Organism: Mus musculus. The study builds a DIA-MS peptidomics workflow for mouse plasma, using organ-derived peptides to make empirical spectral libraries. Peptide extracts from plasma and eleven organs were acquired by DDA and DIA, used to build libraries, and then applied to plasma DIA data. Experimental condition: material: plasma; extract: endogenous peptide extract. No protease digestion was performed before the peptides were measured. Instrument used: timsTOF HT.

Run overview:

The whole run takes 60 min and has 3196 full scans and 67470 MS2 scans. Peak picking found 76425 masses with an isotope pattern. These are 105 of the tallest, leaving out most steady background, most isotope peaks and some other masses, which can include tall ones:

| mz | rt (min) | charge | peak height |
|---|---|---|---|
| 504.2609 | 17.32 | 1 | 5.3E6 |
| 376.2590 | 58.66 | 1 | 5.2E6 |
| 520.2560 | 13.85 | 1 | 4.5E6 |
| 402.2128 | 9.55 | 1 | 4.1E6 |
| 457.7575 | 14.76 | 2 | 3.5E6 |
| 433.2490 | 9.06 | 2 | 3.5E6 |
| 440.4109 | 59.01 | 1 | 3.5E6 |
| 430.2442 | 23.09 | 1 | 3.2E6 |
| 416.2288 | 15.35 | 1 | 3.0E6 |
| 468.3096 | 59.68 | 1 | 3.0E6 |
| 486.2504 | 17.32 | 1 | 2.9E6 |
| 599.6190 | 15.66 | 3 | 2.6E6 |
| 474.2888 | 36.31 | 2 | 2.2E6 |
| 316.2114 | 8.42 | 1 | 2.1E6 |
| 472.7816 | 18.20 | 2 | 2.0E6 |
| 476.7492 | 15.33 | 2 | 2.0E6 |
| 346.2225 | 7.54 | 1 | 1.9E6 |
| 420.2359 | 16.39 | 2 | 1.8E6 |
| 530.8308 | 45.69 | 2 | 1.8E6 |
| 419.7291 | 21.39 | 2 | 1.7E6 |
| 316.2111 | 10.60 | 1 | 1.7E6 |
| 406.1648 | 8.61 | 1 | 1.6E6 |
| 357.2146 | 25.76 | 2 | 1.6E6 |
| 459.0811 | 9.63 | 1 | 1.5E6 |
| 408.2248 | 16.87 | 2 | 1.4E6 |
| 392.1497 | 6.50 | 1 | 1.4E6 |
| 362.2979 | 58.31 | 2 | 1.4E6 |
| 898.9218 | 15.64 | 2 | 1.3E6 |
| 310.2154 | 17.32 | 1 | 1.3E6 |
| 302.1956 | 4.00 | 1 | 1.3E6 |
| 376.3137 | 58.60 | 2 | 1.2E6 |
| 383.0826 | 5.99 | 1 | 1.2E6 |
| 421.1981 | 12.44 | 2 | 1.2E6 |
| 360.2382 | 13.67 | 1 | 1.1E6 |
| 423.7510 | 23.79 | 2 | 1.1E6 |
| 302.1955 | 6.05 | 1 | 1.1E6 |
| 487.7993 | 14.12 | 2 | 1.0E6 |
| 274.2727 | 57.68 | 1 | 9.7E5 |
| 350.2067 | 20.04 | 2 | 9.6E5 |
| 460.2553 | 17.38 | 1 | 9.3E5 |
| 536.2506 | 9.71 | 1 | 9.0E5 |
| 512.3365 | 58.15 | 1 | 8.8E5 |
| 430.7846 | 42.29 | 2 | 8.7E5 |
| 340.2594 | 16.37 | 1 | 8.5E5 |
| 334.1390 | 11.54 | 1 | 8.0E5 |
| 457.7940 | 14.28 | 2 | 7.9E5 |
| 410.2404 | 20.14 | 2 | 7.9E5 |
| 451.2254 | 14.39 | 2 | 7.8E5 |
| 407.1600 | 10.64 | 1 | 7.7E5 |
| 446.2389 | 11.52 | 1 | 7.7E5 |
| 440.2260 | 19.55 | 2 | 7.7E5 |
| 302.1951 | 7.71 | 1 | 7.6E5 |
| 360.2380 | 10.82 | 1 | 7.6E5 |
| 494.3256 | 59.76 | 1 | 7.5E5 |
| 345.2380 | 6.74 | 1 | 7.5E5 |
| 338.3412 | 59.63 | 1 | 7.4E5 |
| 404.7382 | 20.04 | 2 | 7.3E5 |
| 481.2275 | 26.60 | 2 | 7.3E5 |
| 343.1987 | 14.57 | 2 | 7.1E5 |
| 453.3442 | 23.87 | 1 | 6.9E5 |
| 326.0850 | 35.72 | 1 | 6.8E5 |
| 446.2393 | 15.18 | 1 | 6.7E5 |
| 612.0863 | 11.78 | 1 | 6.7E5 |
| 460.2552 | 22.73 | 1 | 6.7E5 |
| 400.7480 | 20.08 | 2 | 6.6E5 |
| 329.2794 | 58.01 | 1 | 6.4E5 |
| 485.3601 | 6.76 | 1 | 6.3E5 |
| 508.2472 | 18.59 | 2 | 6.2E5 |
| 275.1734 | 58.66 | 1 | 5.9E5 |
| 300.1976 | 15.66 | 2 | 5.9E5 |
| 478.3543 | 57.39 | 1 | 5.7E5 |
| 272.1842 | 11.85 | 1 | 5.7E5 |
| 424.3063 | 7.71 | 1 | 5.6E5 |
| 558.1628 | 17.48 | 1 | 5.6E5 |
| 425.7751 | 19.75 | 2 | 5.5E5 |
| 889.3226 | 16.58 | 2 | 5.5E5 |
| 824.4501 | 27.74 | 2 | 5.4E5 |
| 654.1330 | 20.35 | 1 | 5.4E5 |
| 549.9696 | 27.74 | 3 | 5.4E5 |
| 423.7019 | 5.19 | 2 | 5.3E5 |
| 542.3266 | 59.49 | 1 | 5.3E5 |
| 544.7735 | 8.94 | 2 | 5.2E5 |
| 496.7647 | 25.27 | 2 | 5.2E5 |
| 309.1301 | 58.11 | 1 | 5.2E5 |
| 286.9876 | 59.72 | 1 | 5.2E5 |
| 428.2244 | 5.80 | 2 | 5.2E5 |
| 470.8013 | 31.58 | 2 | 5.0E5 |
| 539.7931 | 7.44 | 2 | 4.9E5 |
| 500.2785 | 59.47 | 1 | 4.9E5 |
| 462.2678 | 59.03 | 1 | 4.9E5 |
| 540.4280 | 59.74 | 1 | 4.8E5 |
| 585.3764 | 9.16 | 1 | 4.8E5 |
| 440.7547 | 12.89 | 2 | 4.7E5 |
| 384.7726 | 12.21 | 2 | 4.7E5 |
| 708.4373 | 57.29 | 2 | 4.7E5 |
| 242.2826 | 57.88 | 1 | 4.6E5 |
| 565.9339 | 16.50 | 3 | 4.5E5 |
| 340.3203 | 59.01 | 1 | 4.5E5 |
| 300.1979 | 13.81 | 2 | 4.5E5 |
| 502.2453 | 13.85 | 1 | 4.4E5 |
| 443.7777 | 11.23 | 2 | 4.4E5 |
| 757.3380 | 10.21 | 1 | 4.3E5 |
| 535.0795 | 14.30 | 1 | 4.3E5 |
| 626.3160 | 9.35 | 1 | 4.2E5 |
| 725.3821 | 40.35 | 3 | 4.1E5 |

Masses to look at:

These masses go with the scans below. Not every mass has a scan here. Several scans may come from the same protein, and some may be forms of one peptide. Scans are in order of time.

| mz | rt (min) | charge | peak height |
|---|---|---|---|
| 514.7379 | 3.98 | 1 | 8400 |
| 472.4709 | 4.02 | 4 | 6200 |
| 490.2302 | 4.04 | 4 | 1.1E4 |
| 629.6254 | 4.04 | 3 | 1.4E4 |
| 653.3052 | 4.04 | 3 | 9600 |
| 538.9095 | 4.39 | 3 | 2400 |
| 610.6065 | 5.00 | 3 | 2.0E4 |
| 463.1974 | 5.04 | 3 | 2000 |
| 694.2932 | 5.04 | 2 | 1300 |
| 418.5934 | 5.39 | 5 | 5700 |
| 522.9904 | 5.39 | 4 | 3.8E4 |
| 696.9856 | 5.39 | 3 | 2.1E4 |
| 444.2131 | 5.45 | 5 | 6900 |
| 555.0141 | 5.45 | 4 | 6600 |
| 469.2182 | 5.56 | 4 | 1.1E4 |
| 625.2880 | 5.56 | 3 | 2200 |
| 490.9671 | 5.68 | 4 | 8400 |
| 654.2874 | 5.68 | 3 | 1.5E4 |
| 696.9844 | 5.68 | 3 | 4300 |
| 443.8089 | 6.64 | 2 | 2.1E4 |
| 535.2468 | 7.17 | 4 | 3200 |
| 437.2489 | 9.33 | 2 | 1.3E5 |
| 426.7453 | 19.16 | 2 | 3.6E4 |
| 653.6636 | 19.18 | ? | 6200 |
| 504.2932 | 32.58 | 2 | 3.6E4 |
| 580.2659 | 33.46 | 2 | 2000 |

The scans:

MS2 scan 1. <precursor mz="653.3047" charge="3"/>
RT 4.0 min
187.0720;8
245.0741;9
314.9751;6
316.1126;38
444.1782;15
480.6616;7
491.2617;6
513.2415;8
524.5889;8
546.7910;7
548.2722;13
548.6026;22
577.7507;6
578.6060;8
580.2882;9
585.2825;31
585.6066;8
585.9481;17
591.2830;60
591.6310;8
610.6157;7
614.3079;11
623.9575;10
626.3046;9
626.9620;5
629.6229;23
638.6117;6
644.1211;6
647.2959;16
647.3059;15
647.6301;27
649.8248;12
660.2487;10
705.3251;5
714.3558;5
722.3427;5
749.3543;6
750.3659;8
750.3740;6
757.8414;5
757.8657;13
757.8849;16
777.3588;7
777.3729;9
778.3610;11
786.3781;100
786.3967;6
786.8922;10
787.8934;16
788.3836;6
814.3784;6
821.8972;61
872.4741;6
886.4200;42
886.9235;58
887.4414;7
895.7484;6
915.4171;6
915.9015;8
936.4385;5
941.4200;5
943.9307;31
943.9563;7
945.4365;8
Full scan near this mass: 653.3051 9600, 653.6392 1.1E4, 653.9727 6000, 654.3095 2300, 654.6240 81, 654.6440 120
Explained peaks: y10(2+) 614.3079, y11(2+) +A 649.8248, y12(2+) +E 714.3558, y13(2+) +S 757.8657, y14(2+) +G 786.3781, y15(2+) +A 821.8972, y16(2+) +E 886.4200, y16(3+) 591.2830, y17(2+) +D 943.9307, y17(3+) 629.6229, b2 +AD 187.0720, b3 +E 316.1126, b5 +AG 444.1782, b7 +SE 660.2487, y7-NH3 788.3836, y13-NH3(2+) 749.3543, y14-H2O(2+) 777.3729, parent-H2O(3+) 647.2959, parent-NH3(3+) 647.6301, int(DE) 245.0741, y16(2+) 13C 886.9235
Possible peptides:
1. ADEAGSEAHREGETRNTK (0.90)
Source protein: Fibrinogen alpha chain (Fga, E9PV24)

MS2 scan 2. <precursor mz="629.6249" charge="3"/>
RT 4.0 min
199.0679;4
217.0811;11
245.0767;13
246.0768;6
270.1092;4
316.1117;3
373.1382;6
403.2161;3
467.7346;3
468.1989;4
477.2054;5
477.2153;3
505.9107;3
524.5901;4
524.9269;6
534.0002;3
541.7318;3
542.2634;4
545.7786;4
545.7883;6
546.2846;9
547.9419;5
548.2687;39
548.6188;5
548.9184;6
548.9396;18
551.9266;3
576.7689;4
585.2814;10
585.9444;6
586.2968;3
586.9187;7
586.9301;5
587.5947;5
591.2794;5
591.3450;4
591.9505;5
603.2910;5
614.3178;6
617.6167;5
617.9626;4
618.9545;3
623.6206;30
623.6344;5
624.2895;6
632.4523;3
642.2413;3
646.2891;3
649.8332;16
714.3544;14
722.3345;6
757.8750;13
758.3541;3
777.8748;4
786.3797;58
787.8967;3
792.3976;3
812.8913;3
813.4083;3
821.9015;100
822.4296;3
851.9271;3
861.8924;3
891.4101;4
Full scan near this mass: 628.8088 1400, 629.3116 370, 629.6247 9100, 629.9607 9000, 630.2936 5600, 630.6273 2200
Relative to scan 1, the neutral mass is about 71.04 Da lighter. Shared peaks include scan 1's y10(2+), y11(2+), y12(2+), y13(2+), y14(2+) and y15(2+). Shifted by that mass: that scan's b3 to 245.0767 (b2 here), b5 to 373.1382 (b4 here).
Explained peaks: y7(2+) 403.2161, y8(2+) +E 467.7346, y9(2+) +R 545.7883, y10(2+) +H 614.3178, y11(2+) +A 649.8332, y12(2+) +E 714.3544, y13(2+) +S 757.8750, y14(2+) +G 786.3797, y14(3+) 524.5901, y15(2+) +A 821.9015, y15(3+) 548.2687, b2 +DE 245.0767, b3 +A 316.1117, b4 +G 373.1382, b9(2+) 477.2054, b10(2+) +E 541.7318, y14-NH3(2+) 777.8748, y15-H2O(2+) 812.8913, b7-H2O 642.2413, b9-H2O(2+) 468.1989, a2 217.0811, parent-H2O(3+) 623.6206, y14(3+) 13C 524.9269
Possible peptides:
1. DEAGSEAHREGETRNTK (0.99)
Source protein: Fibrinogen alpha chain (Fga, E9PV24)

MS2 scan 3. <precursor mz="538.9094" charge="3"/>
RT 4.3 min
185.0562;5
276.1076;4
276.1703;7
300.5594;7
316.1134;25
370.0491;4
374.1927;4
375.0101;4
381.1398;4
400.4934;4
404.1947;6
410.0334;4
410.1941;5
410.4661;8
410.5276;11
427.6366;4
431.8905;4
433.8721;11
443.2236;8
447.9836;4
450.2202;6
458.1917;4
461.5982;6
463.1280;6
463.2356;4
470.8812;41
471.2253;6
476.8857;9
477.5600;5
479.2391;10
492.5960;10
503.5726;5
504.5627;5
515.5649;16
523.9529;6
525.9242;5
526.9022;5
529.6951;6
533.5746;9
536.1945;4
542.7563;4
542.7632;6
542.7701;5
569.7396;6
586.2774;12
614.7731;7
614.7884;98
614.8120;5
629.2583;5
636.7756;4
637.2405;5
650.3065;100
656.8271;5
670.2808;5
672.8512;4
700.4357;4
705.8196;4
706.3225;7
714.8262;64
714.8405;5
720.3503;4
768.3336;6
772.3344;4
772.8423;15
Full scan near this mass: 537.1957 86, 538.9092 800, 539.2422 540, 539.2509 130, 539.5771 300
Relative to scan 1, this peptide measures about 343.19 Da lighter. Shared peaks include scan 1's b3. Shifted by that mass, divided by the ion's charge: scan 1's y12(2+) to 542.7632 (y9(2+) here), y13(2+) to 586.2774 (y10(2+) here), y14(2+) to 614.7884 (y11(2+) here), y15(2+) to 650.3065 (y12(2+) here), y16(2+) to 714.8262 (y13(2+) here).
Explained peaks: y2 +TR 276.1703, y6(2+) 374.1927, y9(2+) +EAH 542.7632, y10(2+) +S 586.2774, y11(2+) +G 614.7884, y12(2+) +A 650.3065, y12(3+) 433.8721, y13(2+) +E 714.8262, y13(3+) 476.8857, y14(2+) +D 772.3344, b3 +ADE 316.1134, b13(2+) 670.2808, y13-H2O(2+) 705.8196, y13-NH3(2+) 706.3225
Possible peptides:
1. ADEAGSEAHREGETR (0.99)
Source protein: Fibrinogen alpha chain (Fga, E9PV24)

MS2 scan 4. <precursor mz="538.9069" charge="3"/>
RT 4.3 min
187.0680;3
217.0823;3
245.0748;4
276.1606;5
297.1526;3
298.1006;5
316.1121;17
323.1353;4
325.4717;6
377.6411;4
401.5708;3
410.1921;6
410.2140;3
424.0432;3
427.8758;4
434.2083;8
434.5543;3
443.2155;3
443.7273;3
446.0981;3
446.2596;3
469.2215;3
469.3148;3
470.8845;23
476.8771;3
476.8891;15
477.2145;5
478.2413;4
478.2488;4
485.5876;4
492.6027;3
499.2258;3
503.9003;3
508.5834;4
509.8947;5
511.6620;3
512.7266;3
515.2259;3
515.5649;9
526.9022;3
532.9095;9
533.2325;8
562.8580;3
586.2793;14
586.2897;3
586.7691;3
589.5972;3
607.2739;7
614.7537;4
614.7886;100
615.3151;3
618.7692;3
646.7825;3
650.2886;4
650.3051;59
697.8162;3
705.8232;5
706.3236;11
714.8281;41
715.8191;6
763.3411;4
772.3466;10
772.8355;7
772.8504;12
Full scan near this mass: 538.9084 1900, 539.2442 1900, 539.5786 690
Same precursor as scan 3 and at about the same time. Recurring here: scan 3's b3, y10(2+), y11(2+), y12(2+), y13(2+), y13(3+) and y14(2+).
Explained peaks: y8(2+) 478.2413, y10(2+) +SE 586.2793, y11(2+) +G 614.7886, y12(2+) +A 650.3051, y13(2+) +E 714.8281, y13(3+) 476.8891, y14(2+) +D 772.3466, b2 +AD 187.0680, b3 +E 316.1121, b10(2+) 512.7266, y7-NH3(2+) 434.2083, y13-H2O(2+) 705.8232, y13-NH3(2+) 706.3236, y14-H2O(2+) 763.3411, b3-H2O 298.1006, parent-H2O(3+) 532.9095, parent-NH3(3+) 533.2325, int(SE) 217.0823, y14(2+) 13C 772.8504
Possible peptides:
1. ADEAGSEAHREGETR (0.99)
Source protein: Fibrinogen alpha chain (Fga, E9PV24)

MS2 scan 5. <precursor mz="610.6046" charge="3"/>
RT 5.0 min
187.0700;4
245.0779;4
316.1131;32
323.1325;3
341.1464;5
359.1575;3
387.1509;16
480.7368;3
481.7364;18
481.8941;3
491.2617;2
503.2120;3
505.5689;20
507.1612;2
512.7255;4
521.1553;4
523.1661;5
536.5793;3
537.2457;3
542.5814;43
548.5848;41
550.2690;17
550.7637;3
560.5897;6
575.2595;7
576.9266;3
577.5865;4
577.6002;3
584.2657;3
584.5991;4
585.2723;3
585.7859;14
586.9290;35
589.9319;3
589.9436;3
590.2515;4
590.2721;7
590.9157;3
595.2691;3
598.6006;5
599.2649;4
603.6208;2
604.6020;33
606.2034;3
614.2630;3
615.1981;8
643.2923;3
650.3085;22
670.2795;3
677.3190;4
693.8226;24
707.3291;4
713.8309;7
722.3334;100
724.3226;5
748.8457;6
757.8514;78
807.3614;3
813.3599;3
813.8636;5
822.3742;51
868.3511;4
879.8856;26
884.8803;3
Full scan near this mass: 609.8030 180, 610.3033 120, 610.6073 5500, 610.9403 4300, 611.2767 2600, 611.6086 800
Compared with scan 1, the neutral mass is about 128.10 Da lighter. The peaks in common include that scan's b2 and b3. Shifted by that mass, divided by the ion's charge: that scan's y10(2+) to 550.2690 (y9(2+) here), y11(2+) to 585.7859 (y10(2+) here), y12(2+) to 650.3085 (y11(2+) here), y13(2+) to 693.8226 (y12(2+) here), y14(2+) to 722.3334 (y13(2+) here).
Explained peaks: y4 491.2617, y6 +GE 677.3190, y8(2+) +RE 481.7364, y9(2+) +H 550.2690, y10(2+) +A 585.7859, y11(2+) +E 650.3085, y12(2+) +S 693.8226, y13(2+) +G 722.3334, y14(2+) +A 757.8514, y14(3+) 505.5689, y15(2+) +E 822.3742, y15(3+) 548.5848, y16(2+) +D 879.8856, y16(3+) 586.9290, b2 +AD 187.0700, b3 +E 316.1131, b4 +A 387.1509, b9 868.3511, b10(2+) +R 512.7255, b13(2+) +EGE 670.2795, y14-H2O(2+) 748.8457, y15-H2O(2+) 813.3599, y15-NH3(2+) 813.8636, a4 359.1575, parent-H2O(3+) 604.6020, int(DE) 245.0779
Possible peptides:
1. ADEAGSEAHREGETRNT (0.99)
Source protein: Fibrinogen alpha chain (Fga, E9PV24)

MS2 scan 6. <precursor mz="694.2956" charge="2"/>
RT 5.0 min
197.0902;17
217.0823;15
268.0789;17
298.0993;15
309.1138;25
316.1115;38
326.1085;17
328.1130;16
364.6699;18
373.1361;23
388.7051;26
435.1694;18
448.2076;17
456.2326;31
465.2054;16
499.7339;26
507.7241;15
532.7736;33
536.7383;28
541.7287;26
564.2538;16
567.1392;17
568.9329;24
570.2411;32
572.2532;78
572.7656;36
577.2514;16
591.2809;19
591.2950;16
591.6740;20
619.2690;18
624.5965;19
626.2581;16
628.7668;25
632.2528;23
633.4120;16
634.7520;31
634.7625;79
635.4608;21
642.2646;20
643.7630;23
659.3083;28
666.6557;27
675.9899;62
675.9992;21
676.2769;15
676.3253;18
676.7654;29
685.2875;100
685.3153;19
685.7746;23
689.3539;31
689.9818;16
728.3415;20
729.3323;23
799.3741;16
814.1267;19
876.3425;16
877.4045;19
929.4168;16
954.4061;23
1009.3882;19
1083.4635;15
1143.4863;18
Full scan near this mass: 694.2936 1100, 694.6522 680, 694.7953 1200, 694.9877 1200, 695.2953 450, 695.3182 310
Relative to scan 2, the neutral mass is about 499.28 Da lighter. The peaks in common include scan 2's b3, b4 and b10(2+). Moved by the same mass, divided by the ion's charge: scan 2's y10(2+) to 364.6699 (y6(2+) here), y14(2+) to 536.7383 (y10(2+) here), y15(2+) to 572.2532 (y11(2+) here).
Explained peaks: y4 435.1694, y5 +R 591.2809, y6 +H 728.3415, y6(2+) 364.6699, y7 +A 799.3741, y10(2+) +GSE 536.7383, y11 +A 1143.4863, y11(2+) 572.2532, b3 +DEA 316.1115, b4 +G 373.1361, b10(2+) 541.7287, b11(2+) +G 570.2411, b12(2+) +E 634.7625, b3-H2O 298.0993, b12-NH3(2+) 626.2581, a2 217.0823, parent-H2O(2+) 685.2875, parent-NH3(2+) 685.7746
Possible peptides:
1. DEAGSEAHREGET (0.90)
Source protein: Fibrinogen alpha chain (Fga, E9PV24)

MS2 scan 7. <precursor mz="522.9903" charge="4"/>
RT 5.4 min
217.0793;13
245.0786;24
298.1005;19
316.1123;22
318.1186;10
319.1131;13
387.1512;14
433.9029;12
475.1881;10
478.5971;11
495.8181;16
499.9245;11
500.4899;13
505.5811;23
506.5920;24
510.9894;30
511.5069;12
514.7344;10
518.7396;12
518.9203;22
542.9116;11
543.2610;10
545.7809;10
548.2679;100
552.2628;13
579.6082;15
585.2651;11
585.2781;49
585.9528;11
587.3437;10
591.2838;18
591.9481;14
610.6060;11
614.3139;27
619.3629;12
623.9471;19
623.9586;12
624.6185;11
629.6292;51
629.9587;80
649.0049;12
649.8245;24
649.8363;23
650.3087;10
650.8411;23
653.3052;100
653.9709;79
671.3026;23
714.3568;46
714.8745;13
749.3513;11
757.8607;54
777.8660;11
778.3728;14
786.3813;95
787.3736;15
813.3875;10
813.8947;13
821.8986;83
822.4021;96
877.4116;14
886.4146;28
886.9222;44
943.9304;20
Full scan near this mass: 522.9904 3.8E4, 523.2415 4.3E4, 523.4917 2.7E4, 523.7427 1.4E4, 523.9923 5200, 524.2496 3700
Against scan 1, this peptide measures about 131.04 Da heavier. Shared peaks include that scan's y12(2+), y13(2+), y14(2+), y15(2+), y16(2+), y16(3+), y17(2+) and y17(3+).
Explained peaks: y5 619.3629, y9(2+) 545.7809, y10(2+) +H 614.3139, y11(2+) +A 649.8363, y12(2+) +E 714.3568, y13(2+) +S 757.8607, y13(3+) 505.5811, y14(2+) +G 786.3813, y15(2+) +A 821.8986, y15(3+) 548.2679, y16(2+) +E 886.4146, y16(3+) 591.2838, y17(2+) +D 943.9304, y17(3+) 629.6292, y18(3+) +A 653.3052, y13-NH3(2+) 749.3513, y14-NH3(2+) 777.8660, y15-NH3(2+) 813.3875, y16-H2O(2+) 877.4116, parent-NH3(4+) 518.7396, int(DE) 245.0786, int(ADE) 316.1123, int(ADEA) 387.1512, y17(3+) 13C 629.9587, y14-NH3(2+) 13C 778.3728, y15-NH3(2+) 13C 813.8947, y15(2+) 13C 822.4021, y16(2+) 13C 886.9222
Possible peptides:
1. MADEAGSEAHREGETRNTK (0.99)
Source protein: Fibrinogen alpha chain (Fga, E9PV24)

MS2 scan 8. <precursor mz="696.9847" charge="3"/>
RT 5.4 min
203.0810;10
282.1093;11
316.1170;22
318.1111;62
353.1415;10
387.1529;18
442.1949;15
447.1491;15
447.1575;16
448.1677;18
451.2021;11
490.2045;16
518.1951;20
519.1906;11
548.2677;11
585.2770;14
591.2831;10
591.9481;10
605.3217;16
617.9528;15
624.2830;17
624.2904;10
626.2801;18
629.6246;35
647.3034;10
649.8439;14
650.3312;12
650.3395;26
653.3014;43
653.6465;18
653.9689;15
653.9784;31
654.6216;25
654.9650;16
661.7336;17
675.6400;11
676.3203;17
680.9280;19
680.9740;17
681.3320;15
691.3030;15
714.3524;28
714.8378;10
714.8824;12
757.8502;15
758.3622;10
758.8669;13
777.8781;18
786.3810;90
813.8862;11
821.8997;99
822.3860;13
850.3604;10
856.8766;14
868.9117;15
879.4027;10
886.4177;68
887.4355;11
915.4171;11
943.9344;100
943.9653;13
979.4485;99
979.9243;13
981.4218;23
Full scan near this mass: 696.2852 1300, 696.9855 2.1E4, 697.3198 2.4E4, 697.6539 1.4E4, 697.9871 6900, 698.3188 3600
Same neutral mass as scan 7, at another charge and at about the same time. Shared peaks include that scan's y12(2+), y14(2+), y15(2+), y16(2+), y16(3+), y17(2+), y17(3+) and y18(3+).
Explained peaks: y11(2+) 649.8439, y12(2+) +E 714.3524, y14(2+) +GS 786.3810, y15(2+) +A 821.8997, y16(2+) +E 886.4177, y16(3+) 591.2831, y17(2+) +D 943.9344, y17(3+) 629.6246, y18(2+) +A 979.4485, y18(3+) 653.3014, b2 +MA 203.0810, b3 +D 318.1111, b4 +E 447.1575, b5 +A 518.1951, y14-NH3(2+) 777.8781, parent-NH3(3+) 691.3030, int(ADE) 316.1170, int(ADEA) 387.1529
Possible peptides:
1. MADEAGSEAHREGETRNTK (0.90)
Source protein: Fibrinogen alpha chain (Fga, E9PV24)

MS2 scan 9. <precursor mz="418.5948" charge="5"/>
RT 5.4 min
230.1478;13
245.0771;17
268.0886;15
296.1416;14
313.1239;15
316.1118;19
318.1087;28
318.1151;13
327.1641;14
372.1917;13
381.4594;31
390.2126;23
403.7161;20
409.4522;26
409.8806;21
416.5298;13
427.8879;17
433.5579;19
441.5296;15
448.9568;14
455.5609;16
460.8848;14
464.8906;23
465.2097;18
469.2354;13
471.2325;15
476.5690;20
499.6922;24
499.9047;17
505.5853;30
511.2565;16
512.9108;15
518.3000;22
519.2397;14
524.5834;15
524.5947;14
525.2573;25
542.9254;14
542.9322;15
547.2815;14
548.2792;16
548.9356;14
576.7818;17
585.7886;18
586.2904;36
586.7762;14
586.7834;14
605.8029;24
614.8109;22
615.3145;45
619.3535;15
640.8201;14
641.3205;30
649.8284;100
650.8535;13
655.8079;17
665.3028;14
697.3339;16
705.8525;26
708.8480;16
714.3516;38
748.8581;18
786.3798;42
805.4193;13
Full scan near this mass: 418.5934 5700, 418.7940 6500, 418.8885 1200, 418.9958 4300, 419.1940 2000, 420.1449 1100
The same neutral mass as scan 8, at another charge and at about the same time. The peaks in common include that scan's b3, y11(2+), y12(2+) and y14(2+).
Explained peaks: y4 518.3000, y5 +T 619.3535, y7 +GE 805.4193, y10(3+) +HRE 409.8806, y11(2+) +A 649.8284, y11(3+) 433.5579, y12(2+) +E 714.3516, y12(3+) 476.5690, y13(3+) +S 505.5853, y14(2+) +G 786.3798, y14(3+) 524.5834, b3 +MAD 318.1087, y2-H2O 230.1478, y10-NH3(2+) 605.8029, y11-H2O(2+) 640.8201, y11-NH3(2+) 641.3205, y12-NH3(2+) 705.8525, y13-H2O(2+) 748.8581, int(ADE) 316.1118
Possible peptides:
1. MADEAGSEAHREGETRNTK (0.99)
Source protein: Fibrinogen alpha chain (Fga, E9PV24)

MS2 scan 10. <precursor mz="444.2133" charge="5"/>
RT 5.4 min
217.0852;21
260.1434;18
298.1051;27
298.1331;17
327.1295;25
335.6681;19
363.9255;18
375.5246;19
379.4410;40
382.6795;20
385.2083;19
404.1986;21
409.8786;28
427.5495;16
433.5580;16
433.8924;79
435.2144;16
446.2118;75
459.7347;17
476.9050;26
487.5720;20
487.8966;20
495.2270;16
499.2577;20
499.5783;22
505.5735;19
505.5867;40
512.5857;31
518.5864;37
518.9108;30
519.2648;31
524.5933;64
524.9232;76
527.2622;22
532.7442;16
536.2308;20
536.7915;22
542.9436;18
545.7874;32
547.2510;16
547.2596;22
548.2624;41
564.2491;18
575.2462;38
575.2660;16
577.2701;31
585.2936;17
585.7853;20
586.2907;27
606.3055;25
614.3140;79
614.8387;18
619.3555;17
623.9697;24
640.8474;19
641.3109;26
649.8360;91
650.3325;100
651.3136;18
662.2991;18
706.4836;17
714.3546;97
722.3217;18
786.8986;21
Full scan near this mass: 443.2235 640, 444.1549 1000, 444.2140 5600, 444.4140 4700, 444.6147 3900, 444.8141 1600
Compared with scan 9, this peptide measures about 128.09 Da heavier. Shared peaks include scan 9's y5, y10(3+), y11(2+), y11(3+), y12(2+), y13(3+) and y14(3+). Moved by the same mass: that scan's b3 to 446.2118 (b4 here).
Explained peaks: y5 619.3555, y9(2+) 545.7874, y10(2+) +H 614.3140, y10(3+) 409.8786, y11(2+) +A 649.8360, y11(3+) 433.5580, y12(2+) +E 714.3546, y13(3+) +S 505.5867, y14(3+) +G 524.5933, y15(3+) +A 548.2624, b2 +KM 260.1434, b4 +AD 446.2118, b5 +E 575.2462, b11(2+) 564.2491, y11-NH3(2+) 641.3109, a5 547.2596, y14(3+) 13C 524.9232, y11(2+) 13C 650.3325
Possible peptides:
1. KMADEAGSEAHREGETRNTK (0.99)
Source protein: Fibrinogen alpha chain (Fga, E9PV24)

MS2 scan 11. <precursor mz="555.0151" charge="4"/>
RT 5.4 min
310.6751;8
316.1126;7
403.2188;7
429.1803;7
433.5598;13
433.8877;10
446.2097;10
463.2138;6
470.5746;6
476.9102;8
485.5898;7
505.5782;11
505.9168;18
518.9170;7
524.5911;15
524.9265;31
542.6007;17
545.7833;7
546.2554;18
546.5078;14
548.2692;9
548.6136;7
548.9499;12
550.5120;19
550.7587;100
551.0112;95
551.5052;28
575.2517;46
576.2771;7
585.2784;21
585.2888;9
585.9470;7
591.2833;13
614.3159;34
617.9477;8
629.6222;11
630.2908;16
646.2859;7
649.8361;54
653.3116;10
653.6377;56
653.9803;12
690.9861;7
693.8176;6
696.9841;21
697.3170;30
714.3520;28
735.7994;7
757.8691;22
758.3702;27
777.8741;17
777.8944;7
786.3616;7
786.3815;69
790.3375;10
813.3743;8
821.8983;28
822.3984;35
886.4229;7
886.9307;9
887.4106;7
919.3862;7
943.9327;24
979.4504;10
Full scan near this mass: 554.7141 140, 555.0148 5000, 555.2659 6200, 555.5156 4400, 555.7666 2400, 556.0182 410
The same neutral mass as scan 10, in a different charge state and at about the same time. Shared peaks include that scan's y9(2+), y10(2+), y11(2+), y11(3+), y12(2+), y13(3+), y14(3+) and y15(3+).
Explained peaks: y7(2+) 403.2188, y9(2+) +RE 545.7833, y10(2+) +H 614.3159, y11(2+) +A 649.8361, y11(3+) 433.5598, y12(2+) +E 714.3520, y13(2+) +S 757.8691, y13(3+) 505.5782, y14(2+) +G 786.3815, y14(3+) 524.5911, y15(2+) +A 821.8983, y15(3+) 548.2692, y16(2+) +E 886.4229, y16(3+) 591.2833, y17(2+) +D 943.9327, y17(3+) 629.6222, y18(2+) +A 979.4504, y18(3+) 653.3116, y19(3+) +M 696.9841, b4 446.2097, b5 +E 575.2517, b6 +A 646.2859, b8 +GS 790.3375, b9 +E 919.3862, b19(3+) 690.9861, y14-NH3(2+) 777.8741, y15-NH3(2+) 813.3743, b4-NH3 429.1803, parent-H2O(4+) 550.5120, parent-NH3(4+) 550.7587, int(ADE) 316.1126, y13(3+) 13C 505.9168, parent-NH3(4+) 13C 551.0112, y19(3+) 13C 697.3170, y13(2+) 13C 758.3702, y15(2+) 13C 822.3984, y16(2+) 13C 886.9307
Possible peptides:
1. KMADEAGSEAHREGETRNTK (0.99)
Source protein: Fibrinogen alpha chain (Fga, E9PV24)

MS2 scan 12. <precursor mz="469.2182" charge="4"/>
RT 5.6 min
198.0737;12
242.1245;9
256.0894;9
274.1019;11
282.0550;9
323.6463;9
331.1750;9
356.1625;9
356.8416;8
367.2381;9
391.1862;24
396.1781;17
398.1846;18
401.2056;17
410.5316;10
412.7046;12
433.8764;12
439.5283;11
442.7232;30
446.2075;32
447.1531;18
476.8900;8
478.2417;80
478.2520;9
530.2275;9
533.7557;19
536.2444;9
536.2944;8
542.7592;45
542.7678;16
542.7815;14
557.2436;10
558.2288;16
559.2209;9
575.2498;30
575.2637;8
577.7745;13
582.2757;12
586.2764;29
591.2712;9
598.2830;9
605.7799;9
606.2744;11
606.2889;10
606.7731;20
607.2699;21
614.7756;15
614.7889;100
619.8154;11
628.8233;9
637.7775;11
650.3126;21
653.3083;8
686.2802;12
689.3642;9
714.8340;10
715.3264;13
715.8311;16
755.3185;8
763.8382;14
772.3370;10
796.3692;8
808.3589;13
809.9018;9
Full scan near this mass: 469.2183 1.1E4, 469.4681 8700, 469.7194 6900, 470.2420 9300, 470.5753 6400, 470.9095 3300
Compared with scan 3, the neutral mass is about 259.14 Da heavier. Recurring here: that scan's y9(2+), y10(2+), y11(2+), y12(2+), y12(3+), y13(2+), y13(3+) and y14(2+). Moved by the same mass: scan 3's b3 to 575.2498 (b5 here).
Explained peaks: y5 591.2712, y7(2+) +HR 442.7232, y8(2+) +A 478.2417, y9(2+) +E 542.7592, y10(2+) +S 586.2764, y10(3+) 391.1862, y11(2+) +G 614.7889, y12(2+) +A 650.3126, y12(3+) 433.8764, y13(2+) +E 714.8340, y13(3+) 476.8900, y14(2+) +D 772.3370, b3 +KMA 331.1750, b4 +D 446.2075, b5 +E 575.2498, b6(2+) +A 323.6463, y9-H2O(2+) 533.7557, y11-H2O(2+) 605.7799, y11-NH3(2+) 606.2744, y14-NH3(2+) 763.8382, b5-H2O 557.2436, b5-NH3 558.2288, b7-NH3 686.2802, int(GSE) 274.1019, int(MADE) 447.1531
Possible peptides:
1. KMADEAGSEAHREGETR (0.99)
Source protein: Fibrinogen alpha chain (Fga, E9PV24)

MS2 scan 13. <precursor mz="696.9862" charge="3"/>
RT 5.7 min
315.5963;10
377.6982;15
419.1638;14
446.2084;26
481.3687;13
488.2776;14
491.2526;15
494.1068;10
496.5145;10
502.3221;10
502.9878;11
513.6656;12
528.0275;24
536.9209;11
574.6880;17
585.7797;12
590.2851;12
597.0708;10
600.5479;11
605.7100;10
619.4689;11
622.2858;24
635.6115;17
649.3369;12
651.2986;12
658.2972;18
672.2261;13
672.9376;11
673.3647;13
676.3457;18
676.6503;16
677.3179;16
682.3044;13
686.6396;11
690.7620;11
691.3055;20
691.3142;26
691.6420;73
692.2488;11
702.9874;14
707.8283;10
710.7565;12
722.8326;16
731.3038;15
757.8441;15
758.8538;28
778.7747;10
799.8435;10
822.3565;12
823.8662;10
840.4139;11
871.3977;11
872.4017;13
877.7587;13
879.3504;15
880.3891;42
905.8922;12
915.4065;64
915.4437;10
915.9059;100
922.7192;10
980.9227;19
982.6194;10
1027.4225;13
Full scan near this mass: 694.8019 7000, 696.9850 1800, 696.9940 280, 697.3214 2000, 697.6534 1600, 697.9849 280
Against scan 10, this peptide measures about 128.09 Da lighter. Shared peaks include that scan's b4. Shifted by that mass, divided by the ion's charge: scan 10's y5 to 491.2526 (y4 here), y11(2+) to 585.7797 (y10(2+) here).
Explained peaks: y4 491.2526, y6 +GE 677.3179, y10(2+) 585.7797, y14(2+) 757.8441, y15(2+) +E 822.3565, y17(2+) +AD 915.4065, y18(2+) +M 980.9227, b4 446.2084, b15(2+) 799.8435, parent-NH3(3+) 691.3055, y17(2+) 13C 915.9059
Possible peptides:
1. KMADEAGSEAHREGETRNT (0.90)
Source protein: Fibrinogen alpha chain (Fga, E9PV24)

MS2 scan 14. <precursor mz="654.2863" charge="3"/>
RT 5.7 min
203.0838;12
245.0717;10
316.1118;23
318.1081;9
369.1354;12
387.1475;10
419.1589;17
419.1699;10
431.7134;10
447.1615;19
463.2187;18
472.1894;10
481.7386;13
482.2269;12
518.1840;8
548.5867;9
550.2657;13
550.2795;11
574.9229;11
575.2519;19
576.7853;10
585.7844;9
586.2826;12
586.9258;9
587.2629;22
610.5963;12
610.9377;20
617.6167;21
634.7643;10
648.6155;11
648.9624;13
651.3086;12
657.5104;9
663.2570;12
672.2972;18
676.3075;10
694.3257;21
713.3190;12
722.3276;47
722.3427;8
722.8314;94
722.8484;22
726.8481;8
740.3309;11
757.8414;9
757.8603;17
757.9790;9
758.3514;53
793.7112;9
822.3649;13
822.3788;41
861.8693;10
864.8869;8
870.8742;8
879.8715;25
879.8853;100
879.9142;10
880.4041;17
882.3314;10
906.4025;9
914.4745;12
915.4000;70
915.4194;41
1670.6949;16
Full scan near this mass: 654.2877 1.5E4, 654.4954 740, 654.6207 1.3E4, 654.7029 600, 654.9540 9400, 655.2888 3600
Against scan 7, this peptide measures about 128.10 Da lighter. Shifted by that mass, divided by the ion's charge: scan 7's y9(2+) to 481.7386 (y8(2+) here), y10(2+) to 550.2657 (y9(2+) here), y11(2+) to 585.7844 (y10(2+) here), y14(2+) to 722.3276 (y13(2+) here), y15(2+) to 757.8414 (y14(2+) here).
Explained peaks: y8(2+) 481.7386, y9(2+) +H 550.2657, y10(2+) +A 585.7844, y13(2+) +GSE 722.3276, y14(2+) +A 757.8414, y15(2+) +E 822.3788, y15(3+) 548.5867, y16(2+) +D 879.8853, y16(3+) 586.9258, y17(2+) +A 915.4000, b2 +MA 203.0838, b3 +D 318.1081, b4 +E 447.1615, b5 +A 518.1840, y10-H2O(2+) 576.7853, y13-H2O(2+) 713.3190, y16-H2O(2+) 870.8742, y17-H2O(2+) 906.4025, a4 419.1589, parent-NH3(3+) 648.6155, int(ADE) 316.1118, int(ADEA) 387.1475, y10(2+) 13C 586.2826
Possible peptides:
1. MADEAGSEAHREGETRNT (0.90)
Source protein: Fibrinogen alpha chain (Fga, E9PV24)

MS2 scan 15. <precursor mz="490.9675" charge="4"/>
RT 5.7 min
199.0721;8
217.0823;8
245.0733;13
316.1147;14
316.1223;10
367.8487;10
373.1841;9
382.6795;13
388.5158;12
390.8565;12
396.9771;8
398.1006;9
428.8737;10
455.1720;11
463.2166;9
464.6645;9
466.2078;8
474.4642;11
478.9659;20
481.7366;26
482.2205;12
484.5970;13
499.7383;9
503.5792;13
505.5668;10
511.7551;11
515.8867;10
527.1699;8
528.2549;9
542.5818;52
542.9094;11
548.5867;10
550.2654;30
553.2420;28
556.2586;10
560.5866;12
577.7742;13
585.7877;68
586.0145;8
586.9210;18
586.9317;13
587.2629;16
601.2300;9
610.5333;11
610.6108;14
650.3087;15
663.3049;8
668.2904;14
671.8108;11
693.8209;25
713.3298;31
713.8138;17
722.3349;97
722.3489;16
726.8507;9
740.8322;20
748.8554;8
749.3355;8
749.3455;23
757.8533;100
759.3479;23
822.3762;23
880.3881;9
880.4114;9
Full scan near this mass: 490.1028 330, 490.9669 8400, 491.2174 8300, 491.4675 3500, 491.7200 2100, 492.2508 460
Same neutral mass as scan 14, in a different charge state and at about the same time. Shared peaks include scan 14's y8(2+), y9(2+), y10(2+), y13(2+), y14(2+), y15(2+), y15(3+) and y16(3+).
Explained peaks: y8(2+) 481.7366, y9(2+) +H 550.2654, y10(2+) +A 585.7877, y10(3+) 390.8565, y11(2+) +E 650.3087, y12(2+) +S 693.8209, y13(2+) +G 722.3349, y14(2+) +A 757.8533, y14(3+) 505.5668, y15(2+) +E 822.3762, y15(3+) 548.5867, y16(3+) +D 586.9210, y17(3+) +A 610.6108, y2-NH3 217.0823, y3-NH3 373.1841, y13-H2O(2+) 713.3298, y13-NH3(2+) 713.8138, y14-H2O(2+) 748.8554, y14-NH3(2+) 749.3355, int(ADE) 316.1147
Possible peptides:
1. MADEAGSEAHREGETRNT (0.99)
Source protein: Fibrinogen alpha chain (Fga, E9PV24)

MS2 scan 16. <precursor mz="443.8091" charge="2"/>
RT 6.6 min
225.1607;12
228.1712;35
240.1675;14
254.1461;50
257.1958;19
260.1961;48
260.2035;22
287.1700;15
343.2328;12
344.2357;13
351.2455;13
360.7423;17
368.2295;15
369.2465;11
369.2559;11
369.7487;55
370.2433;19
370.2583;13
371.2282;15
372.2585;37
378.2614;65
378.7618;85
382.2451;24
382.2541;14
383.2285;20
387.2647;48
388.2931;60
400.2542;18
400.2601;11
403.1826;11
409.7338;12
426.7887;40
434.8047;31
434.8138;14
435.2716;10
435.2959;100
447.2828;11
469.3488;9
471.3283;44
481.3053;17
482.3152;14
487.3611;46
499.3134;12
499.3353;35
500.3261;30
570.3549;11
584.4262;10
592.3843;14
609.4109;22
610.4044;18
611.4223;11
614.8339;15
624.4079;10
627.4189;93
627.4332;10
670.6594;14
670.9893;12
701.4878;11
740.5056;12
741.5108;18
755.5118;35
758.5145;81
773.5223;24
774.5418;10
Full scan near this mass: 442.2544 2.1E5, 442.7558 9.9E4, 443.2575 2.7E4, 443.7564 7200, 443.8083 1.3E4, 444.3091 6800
Explained peaks: y2 +KL 260.1961, y3 +K 388.2931, y4 +V 487.3611, y6 +TI 701.4878, y6(2+) 351.2455, y7 +G 758.5145, b3 +KGT 287.1700, b4 +I 400.2542, b6 +VK 627.4189, b7 +K 755.5118, b7(2+) 378.2614, y4-H2O 469.3488, y7-H2O 740.5056, b4-H2O 382.2451, b4-NH3 383.2285, b5-H2O 481.3053, b6-H2O 609.4109, b7-H2O(2+) 369.2559, b7-NH3(2+) 369.7487, a4 372.2585, parent-H2O(2+) 434.8047, parent-NH3(2+) 435.2959, int(VK) 228.1712, int(KK) 257.1958, int(GTIV) 371.2282
Possible peptides:
1. KGTIVKKL (0.99)
Source protein: E3 ubiquitin-protein ligase HECTD3 (Hectd3, Q3U487)

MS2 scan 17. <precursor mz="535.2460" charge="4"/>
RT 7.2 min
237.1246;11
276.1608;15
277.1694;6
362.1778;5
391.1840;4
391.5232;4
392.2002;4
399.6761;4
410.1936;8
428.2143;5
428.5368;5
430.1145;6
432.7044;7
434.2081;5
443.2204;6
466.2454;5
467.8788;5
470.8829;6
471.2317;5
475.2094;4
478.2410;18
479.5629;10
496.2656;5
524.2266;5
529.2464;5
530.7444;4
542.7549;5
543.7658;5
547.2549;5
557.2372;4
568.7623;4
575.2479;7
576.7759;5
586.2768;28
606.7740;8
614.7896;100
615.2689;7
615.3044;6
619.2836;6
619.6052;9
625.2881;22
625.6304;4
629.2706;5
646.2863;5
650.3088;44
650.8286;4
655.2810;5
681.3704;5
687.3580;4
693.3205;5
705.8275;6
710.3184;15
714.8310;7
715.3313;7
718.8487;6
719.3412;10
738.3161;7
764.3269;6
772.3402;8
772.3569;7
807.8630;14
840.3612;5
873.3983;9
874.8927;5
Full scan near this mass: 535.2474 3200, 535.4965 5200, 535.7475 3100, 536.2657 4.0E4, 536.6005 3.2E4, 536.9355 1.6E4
Compared with scan 12, the neutral mass is about 264.11 Da heavier. The peaks in common include scan 12's y8(2+), y9(2+), y10(2+), y10(3+), y11(2+), y12(2+), y13(2+) and y14(2+). Moved by the same mass: scan 12's b4 to 710.3184 (b6 here).
Explained peaks: y8(2+) 478.2410, y9(2+) +E 542.7549, y9(3+) 362.1778, y10(2+) +S 586.2768, y10(3+) 391.1840, y11(2+) +G 614.7896, y11(3+) 410.1936, y12(2+) +A 650.3088, y13(2+) +E 714.8310, y14(2+) +D 772.3402, y15(2+) +A 807.8630, y17(3+) +KM 625.2881, b6 710.3184, b18(3+) 655.2810, y7-NH3(2+) 434.2081, y13-H2O(2+) 705.8275, b9-H2O(2+) 475.2094, a2 237.1246, parent-H2O(4+) 530.7444, y13(2+) 13C 715.3313
Possible peptides:
1. TYKMADEAGSEAHREGETR (0.99)
Source protein: Fibrinogen alpha chain (Fga, E9PV24)

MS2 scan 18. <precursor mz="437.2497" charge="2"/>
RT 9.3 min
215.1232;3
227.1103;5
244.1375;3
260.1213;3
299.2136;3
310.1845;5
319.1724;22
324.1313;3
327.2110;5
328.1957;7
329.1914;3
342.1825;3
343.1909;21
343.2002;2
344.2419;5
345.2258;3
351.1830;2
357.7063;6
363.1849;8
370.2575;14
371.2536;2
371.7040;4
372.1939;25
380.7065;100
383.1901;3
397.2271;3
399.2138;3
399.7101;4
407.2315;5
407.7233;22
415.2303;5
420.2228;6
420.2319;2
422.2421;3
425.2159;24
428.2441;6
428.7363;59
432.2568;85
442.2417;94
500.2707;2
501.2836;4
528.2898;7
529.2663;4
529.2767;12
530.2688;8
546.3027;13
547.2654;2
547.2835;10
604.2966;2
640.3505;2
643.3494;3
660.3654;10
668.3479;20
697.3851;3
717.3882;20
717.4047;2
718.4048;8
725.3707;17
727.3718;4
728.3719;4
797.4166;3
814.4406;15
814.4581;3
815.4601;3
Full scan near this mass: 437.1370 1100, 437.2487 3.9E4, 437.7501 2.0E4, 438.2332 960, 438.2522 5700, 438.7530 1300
Explained peaks: y3 +RGL 345.2258, y4 +S 432.2568, y5 +D 547.2835, y6 +L 660.3654, y7 +G 717.3882, b3 +RGL 327.2110, b4 +D 442.2417, b5 +S 529.2767, b6(2+) +R 343.1909, b7(2+) +G 371.7040, y3-NH3 328.1957, y4-NH3 415.2303, y6-NH3 643.3494, b3-NH3 310.1845, b4-NH3 425.2159, b6-NH3 668.3479, b7-NH3 725.3707, b7-NH3(2+) 363.1849, a3 299.2136, parent-H2O(2+) 428.2441, parent-NH3(2+) 428.7363
Possible peptides:
1. RGLDSRGL (0.99)
Source protein: Heterogeneous nuclear ribonucleoprotein U-like protein 2 (Hnrnpul2, Q00PI9)

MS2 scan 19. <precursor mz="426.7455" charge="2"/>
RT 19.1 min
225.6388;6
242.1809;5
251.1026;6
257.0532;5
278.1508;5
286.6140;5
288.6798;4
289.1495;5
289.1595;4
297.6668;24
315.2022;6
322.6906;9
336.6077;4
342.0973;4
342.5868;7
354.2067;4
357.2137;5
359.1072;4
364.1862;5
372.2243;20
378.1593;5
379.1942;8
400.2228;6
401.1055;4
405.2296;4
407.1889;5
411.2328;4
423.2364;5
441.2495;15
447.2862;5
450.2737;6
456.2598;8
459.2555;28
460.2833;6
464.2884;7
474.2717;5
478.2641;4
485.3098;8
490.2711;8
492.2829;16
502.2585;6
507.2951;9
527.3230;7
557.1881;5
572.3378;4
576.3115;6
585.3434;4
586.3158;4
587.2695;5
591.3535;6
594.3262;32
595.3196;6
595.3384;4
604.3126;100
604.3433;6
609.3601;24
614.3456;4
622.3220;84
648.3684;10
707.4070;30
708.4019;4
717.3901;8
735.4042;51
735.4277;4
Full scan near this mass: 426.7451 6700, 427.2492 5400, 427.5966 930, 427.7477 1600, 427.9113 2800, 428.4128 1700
Explained peaks: no assignments
Possible peptides: none found

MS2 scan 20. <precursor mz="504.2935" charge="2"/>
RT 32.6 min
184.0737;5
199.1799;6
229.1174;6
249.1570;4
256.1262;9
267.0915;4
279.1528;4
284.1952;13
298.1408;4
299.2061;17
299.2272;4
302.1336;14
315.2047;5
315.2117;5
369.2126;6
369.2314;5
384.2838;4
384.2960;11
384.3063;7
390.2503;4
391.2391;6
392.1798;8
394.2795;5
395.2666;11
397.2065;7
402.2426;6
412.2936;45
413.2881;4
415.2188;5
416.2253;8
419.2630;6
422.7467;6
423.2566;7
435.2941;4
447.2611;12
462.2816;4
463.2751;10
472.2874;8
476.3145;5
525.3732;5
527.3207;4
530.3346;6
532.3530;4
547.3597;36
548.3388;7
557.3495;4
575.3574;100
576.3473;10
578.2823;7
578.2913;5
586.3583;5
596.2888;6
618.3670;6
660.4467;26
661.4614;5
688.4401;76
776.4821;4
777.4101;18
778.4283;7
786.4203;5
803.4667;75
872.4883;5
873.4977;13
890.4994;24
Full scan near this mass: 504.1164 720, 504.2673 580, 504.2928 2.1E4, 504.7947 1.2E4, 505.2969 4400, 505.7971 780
Explained peaks: y5 596.2888, b3 +KGI 299.2061, b4 +L 412.2936, b5 +Y 575.3574, b6 +I 688.4401, b7 +D 803.4667, b7(2+) 402.2426, b8 +S 890.4994, y3-H2O 302.1336, y4-H2O 415.2188, y5-H2O 578.2823, b4-H2O 394.2795, b4-NH3 395.2666, b5-H2O 557.3495, b8-H2O 872.4883, a4 384.2960, a5 547.3597, a6 660.4467, int(ID) 229.1174, int(GIL) 284.1952, int(YID) 392.1798, int(GILY) 447.2611
Possible peptides:
1. KGILYIDSV (0.50)
2. KGLLYIDSV (0.50)
Source protein: Pantothenate kinase 2, mitochondrial (Pank2, Q7M753) (or a close relative)

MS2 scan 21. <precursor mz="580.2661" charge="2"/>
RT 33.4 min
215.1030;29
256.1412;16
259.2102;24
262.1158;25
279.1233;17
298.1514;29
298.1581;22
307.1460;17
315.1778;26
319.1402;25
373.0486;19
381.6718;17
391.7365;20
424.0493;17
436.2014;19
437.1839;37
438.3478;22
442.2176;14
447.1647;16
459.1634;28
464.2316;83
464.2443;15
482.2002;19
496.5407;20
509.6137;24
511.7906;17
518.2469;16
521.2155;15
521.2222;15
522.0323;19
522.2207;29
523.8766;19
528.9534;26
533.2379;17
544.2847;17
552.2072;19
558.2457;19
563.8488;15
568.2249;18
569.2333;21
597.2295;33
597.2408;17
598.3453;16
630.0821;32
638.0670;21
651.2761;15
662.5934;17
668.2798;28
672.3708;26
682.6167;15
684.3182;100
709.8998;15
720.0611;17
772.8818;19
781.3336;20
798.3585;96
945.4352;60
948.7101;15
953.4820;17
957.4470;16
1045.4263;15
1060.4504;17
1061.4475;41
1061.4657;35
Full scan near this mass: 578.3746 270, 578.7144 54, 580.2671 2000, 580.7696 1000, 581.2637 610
Explained peaks: y3 +WKM 464.2316, y5 +GY 684.3182, y6 +N 798.3585, y7 +F 945.4352, y8 +D 1060.4504, b2 +VD 215.1030, b5 +FNG 533.2379, y6-NH3 781.3336, y8-NH3(2+) 522.2207, int(FNG) 319.1402, int(FNGY) 482.2002, int(NGYW) 521.2155
Possible peptides:
1. VDFNGYWKM (0.99)
Source protein: Retinol-binding protein 1 (Rbp1, Q00915)

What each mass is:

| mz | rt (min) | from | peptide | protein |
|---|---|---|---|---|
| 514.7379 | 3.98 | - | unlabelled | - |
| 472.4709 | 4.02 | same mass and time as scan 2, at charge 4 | DEAGSEAHREGETRNTK | Fga |
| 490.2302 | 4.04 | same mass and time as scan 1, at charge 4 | ADEAGSEAHREGETRNTK | Fga |
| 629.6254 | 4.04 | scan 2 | DEAGSEAHREGETRNTK | Fga |
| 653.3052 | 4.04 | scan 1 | ADEAGSEAHREGETRNTK | Fga |
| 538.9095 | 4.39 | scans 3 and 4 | ADEAGSEAHREGETR | Fga |
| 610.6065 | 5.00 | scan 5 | ADEAGSEAHREGETRNT | Fga |
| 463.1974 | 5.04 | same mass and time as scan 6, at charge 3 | DEAGSEAHREGET | Fga |
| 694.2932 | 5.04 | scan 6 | DEAGSEAHREGET | Fga |
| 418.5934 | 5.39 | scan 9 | MADEAGSEAHREGETRNTK | Fga |
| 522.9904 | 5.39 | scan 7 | MADEAGSEAHREGETRNTK | Fga |
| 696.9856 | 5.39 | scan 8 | MADEAGSEAHREGETRNTK | Fga |
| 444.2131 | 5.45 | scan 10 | KMADEAGSEAHREGETRNTK | Fga |
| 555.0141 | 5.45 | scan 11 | KMADEAGSEAHREGETRNTK | Fga |
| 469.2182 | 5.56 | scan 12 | KMADEAGSEAHREGETR | Fga |
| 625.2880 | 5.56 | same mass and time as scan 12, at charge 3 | KMADEAGSEAHREGETR | Fga |
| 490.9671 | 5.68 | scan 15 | MADEAGSEAHREGETRNT | Fga |
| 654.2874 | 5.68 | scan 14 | MADEAGSEAHREGETRNT | Fga |
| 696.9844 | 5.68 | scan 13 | KMADEAGSEAHREGETRNT | Fga |
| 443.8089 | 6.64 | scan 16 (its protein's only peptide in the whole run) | KGTIVKKL | Hectd3 (rests on one peptide) |
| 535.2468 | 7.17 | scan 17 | TYKMADEAGSEAHREGETR | Fga |
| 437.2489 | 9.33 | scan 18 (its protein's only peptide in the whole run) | RGLDSRGL | Hnrnpul2 (rests on one peptide) |
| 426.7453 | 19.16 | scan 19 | unlabelled | - |
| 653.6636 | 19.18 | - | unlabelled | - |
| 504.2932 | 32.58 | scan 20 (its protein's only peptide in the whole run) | KGILYIDSV (I or L uncertain) | Pank2 (or a close relative) (rests on one peptide) |
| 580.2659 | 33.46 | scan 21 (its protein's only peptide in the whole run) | VDFNGYWKM | Rbp1 (rests on one peptide) |

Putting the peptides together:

- Scans 1, 2, 3, 4, 5, 6, 7, 8, 9, 10, 11, 12, 13, 14, 15 and 17: 11 peptides of Fibrinogen alpha chain (Fga, E9PV24). These scans cover residues 522-543 of its 789 residues.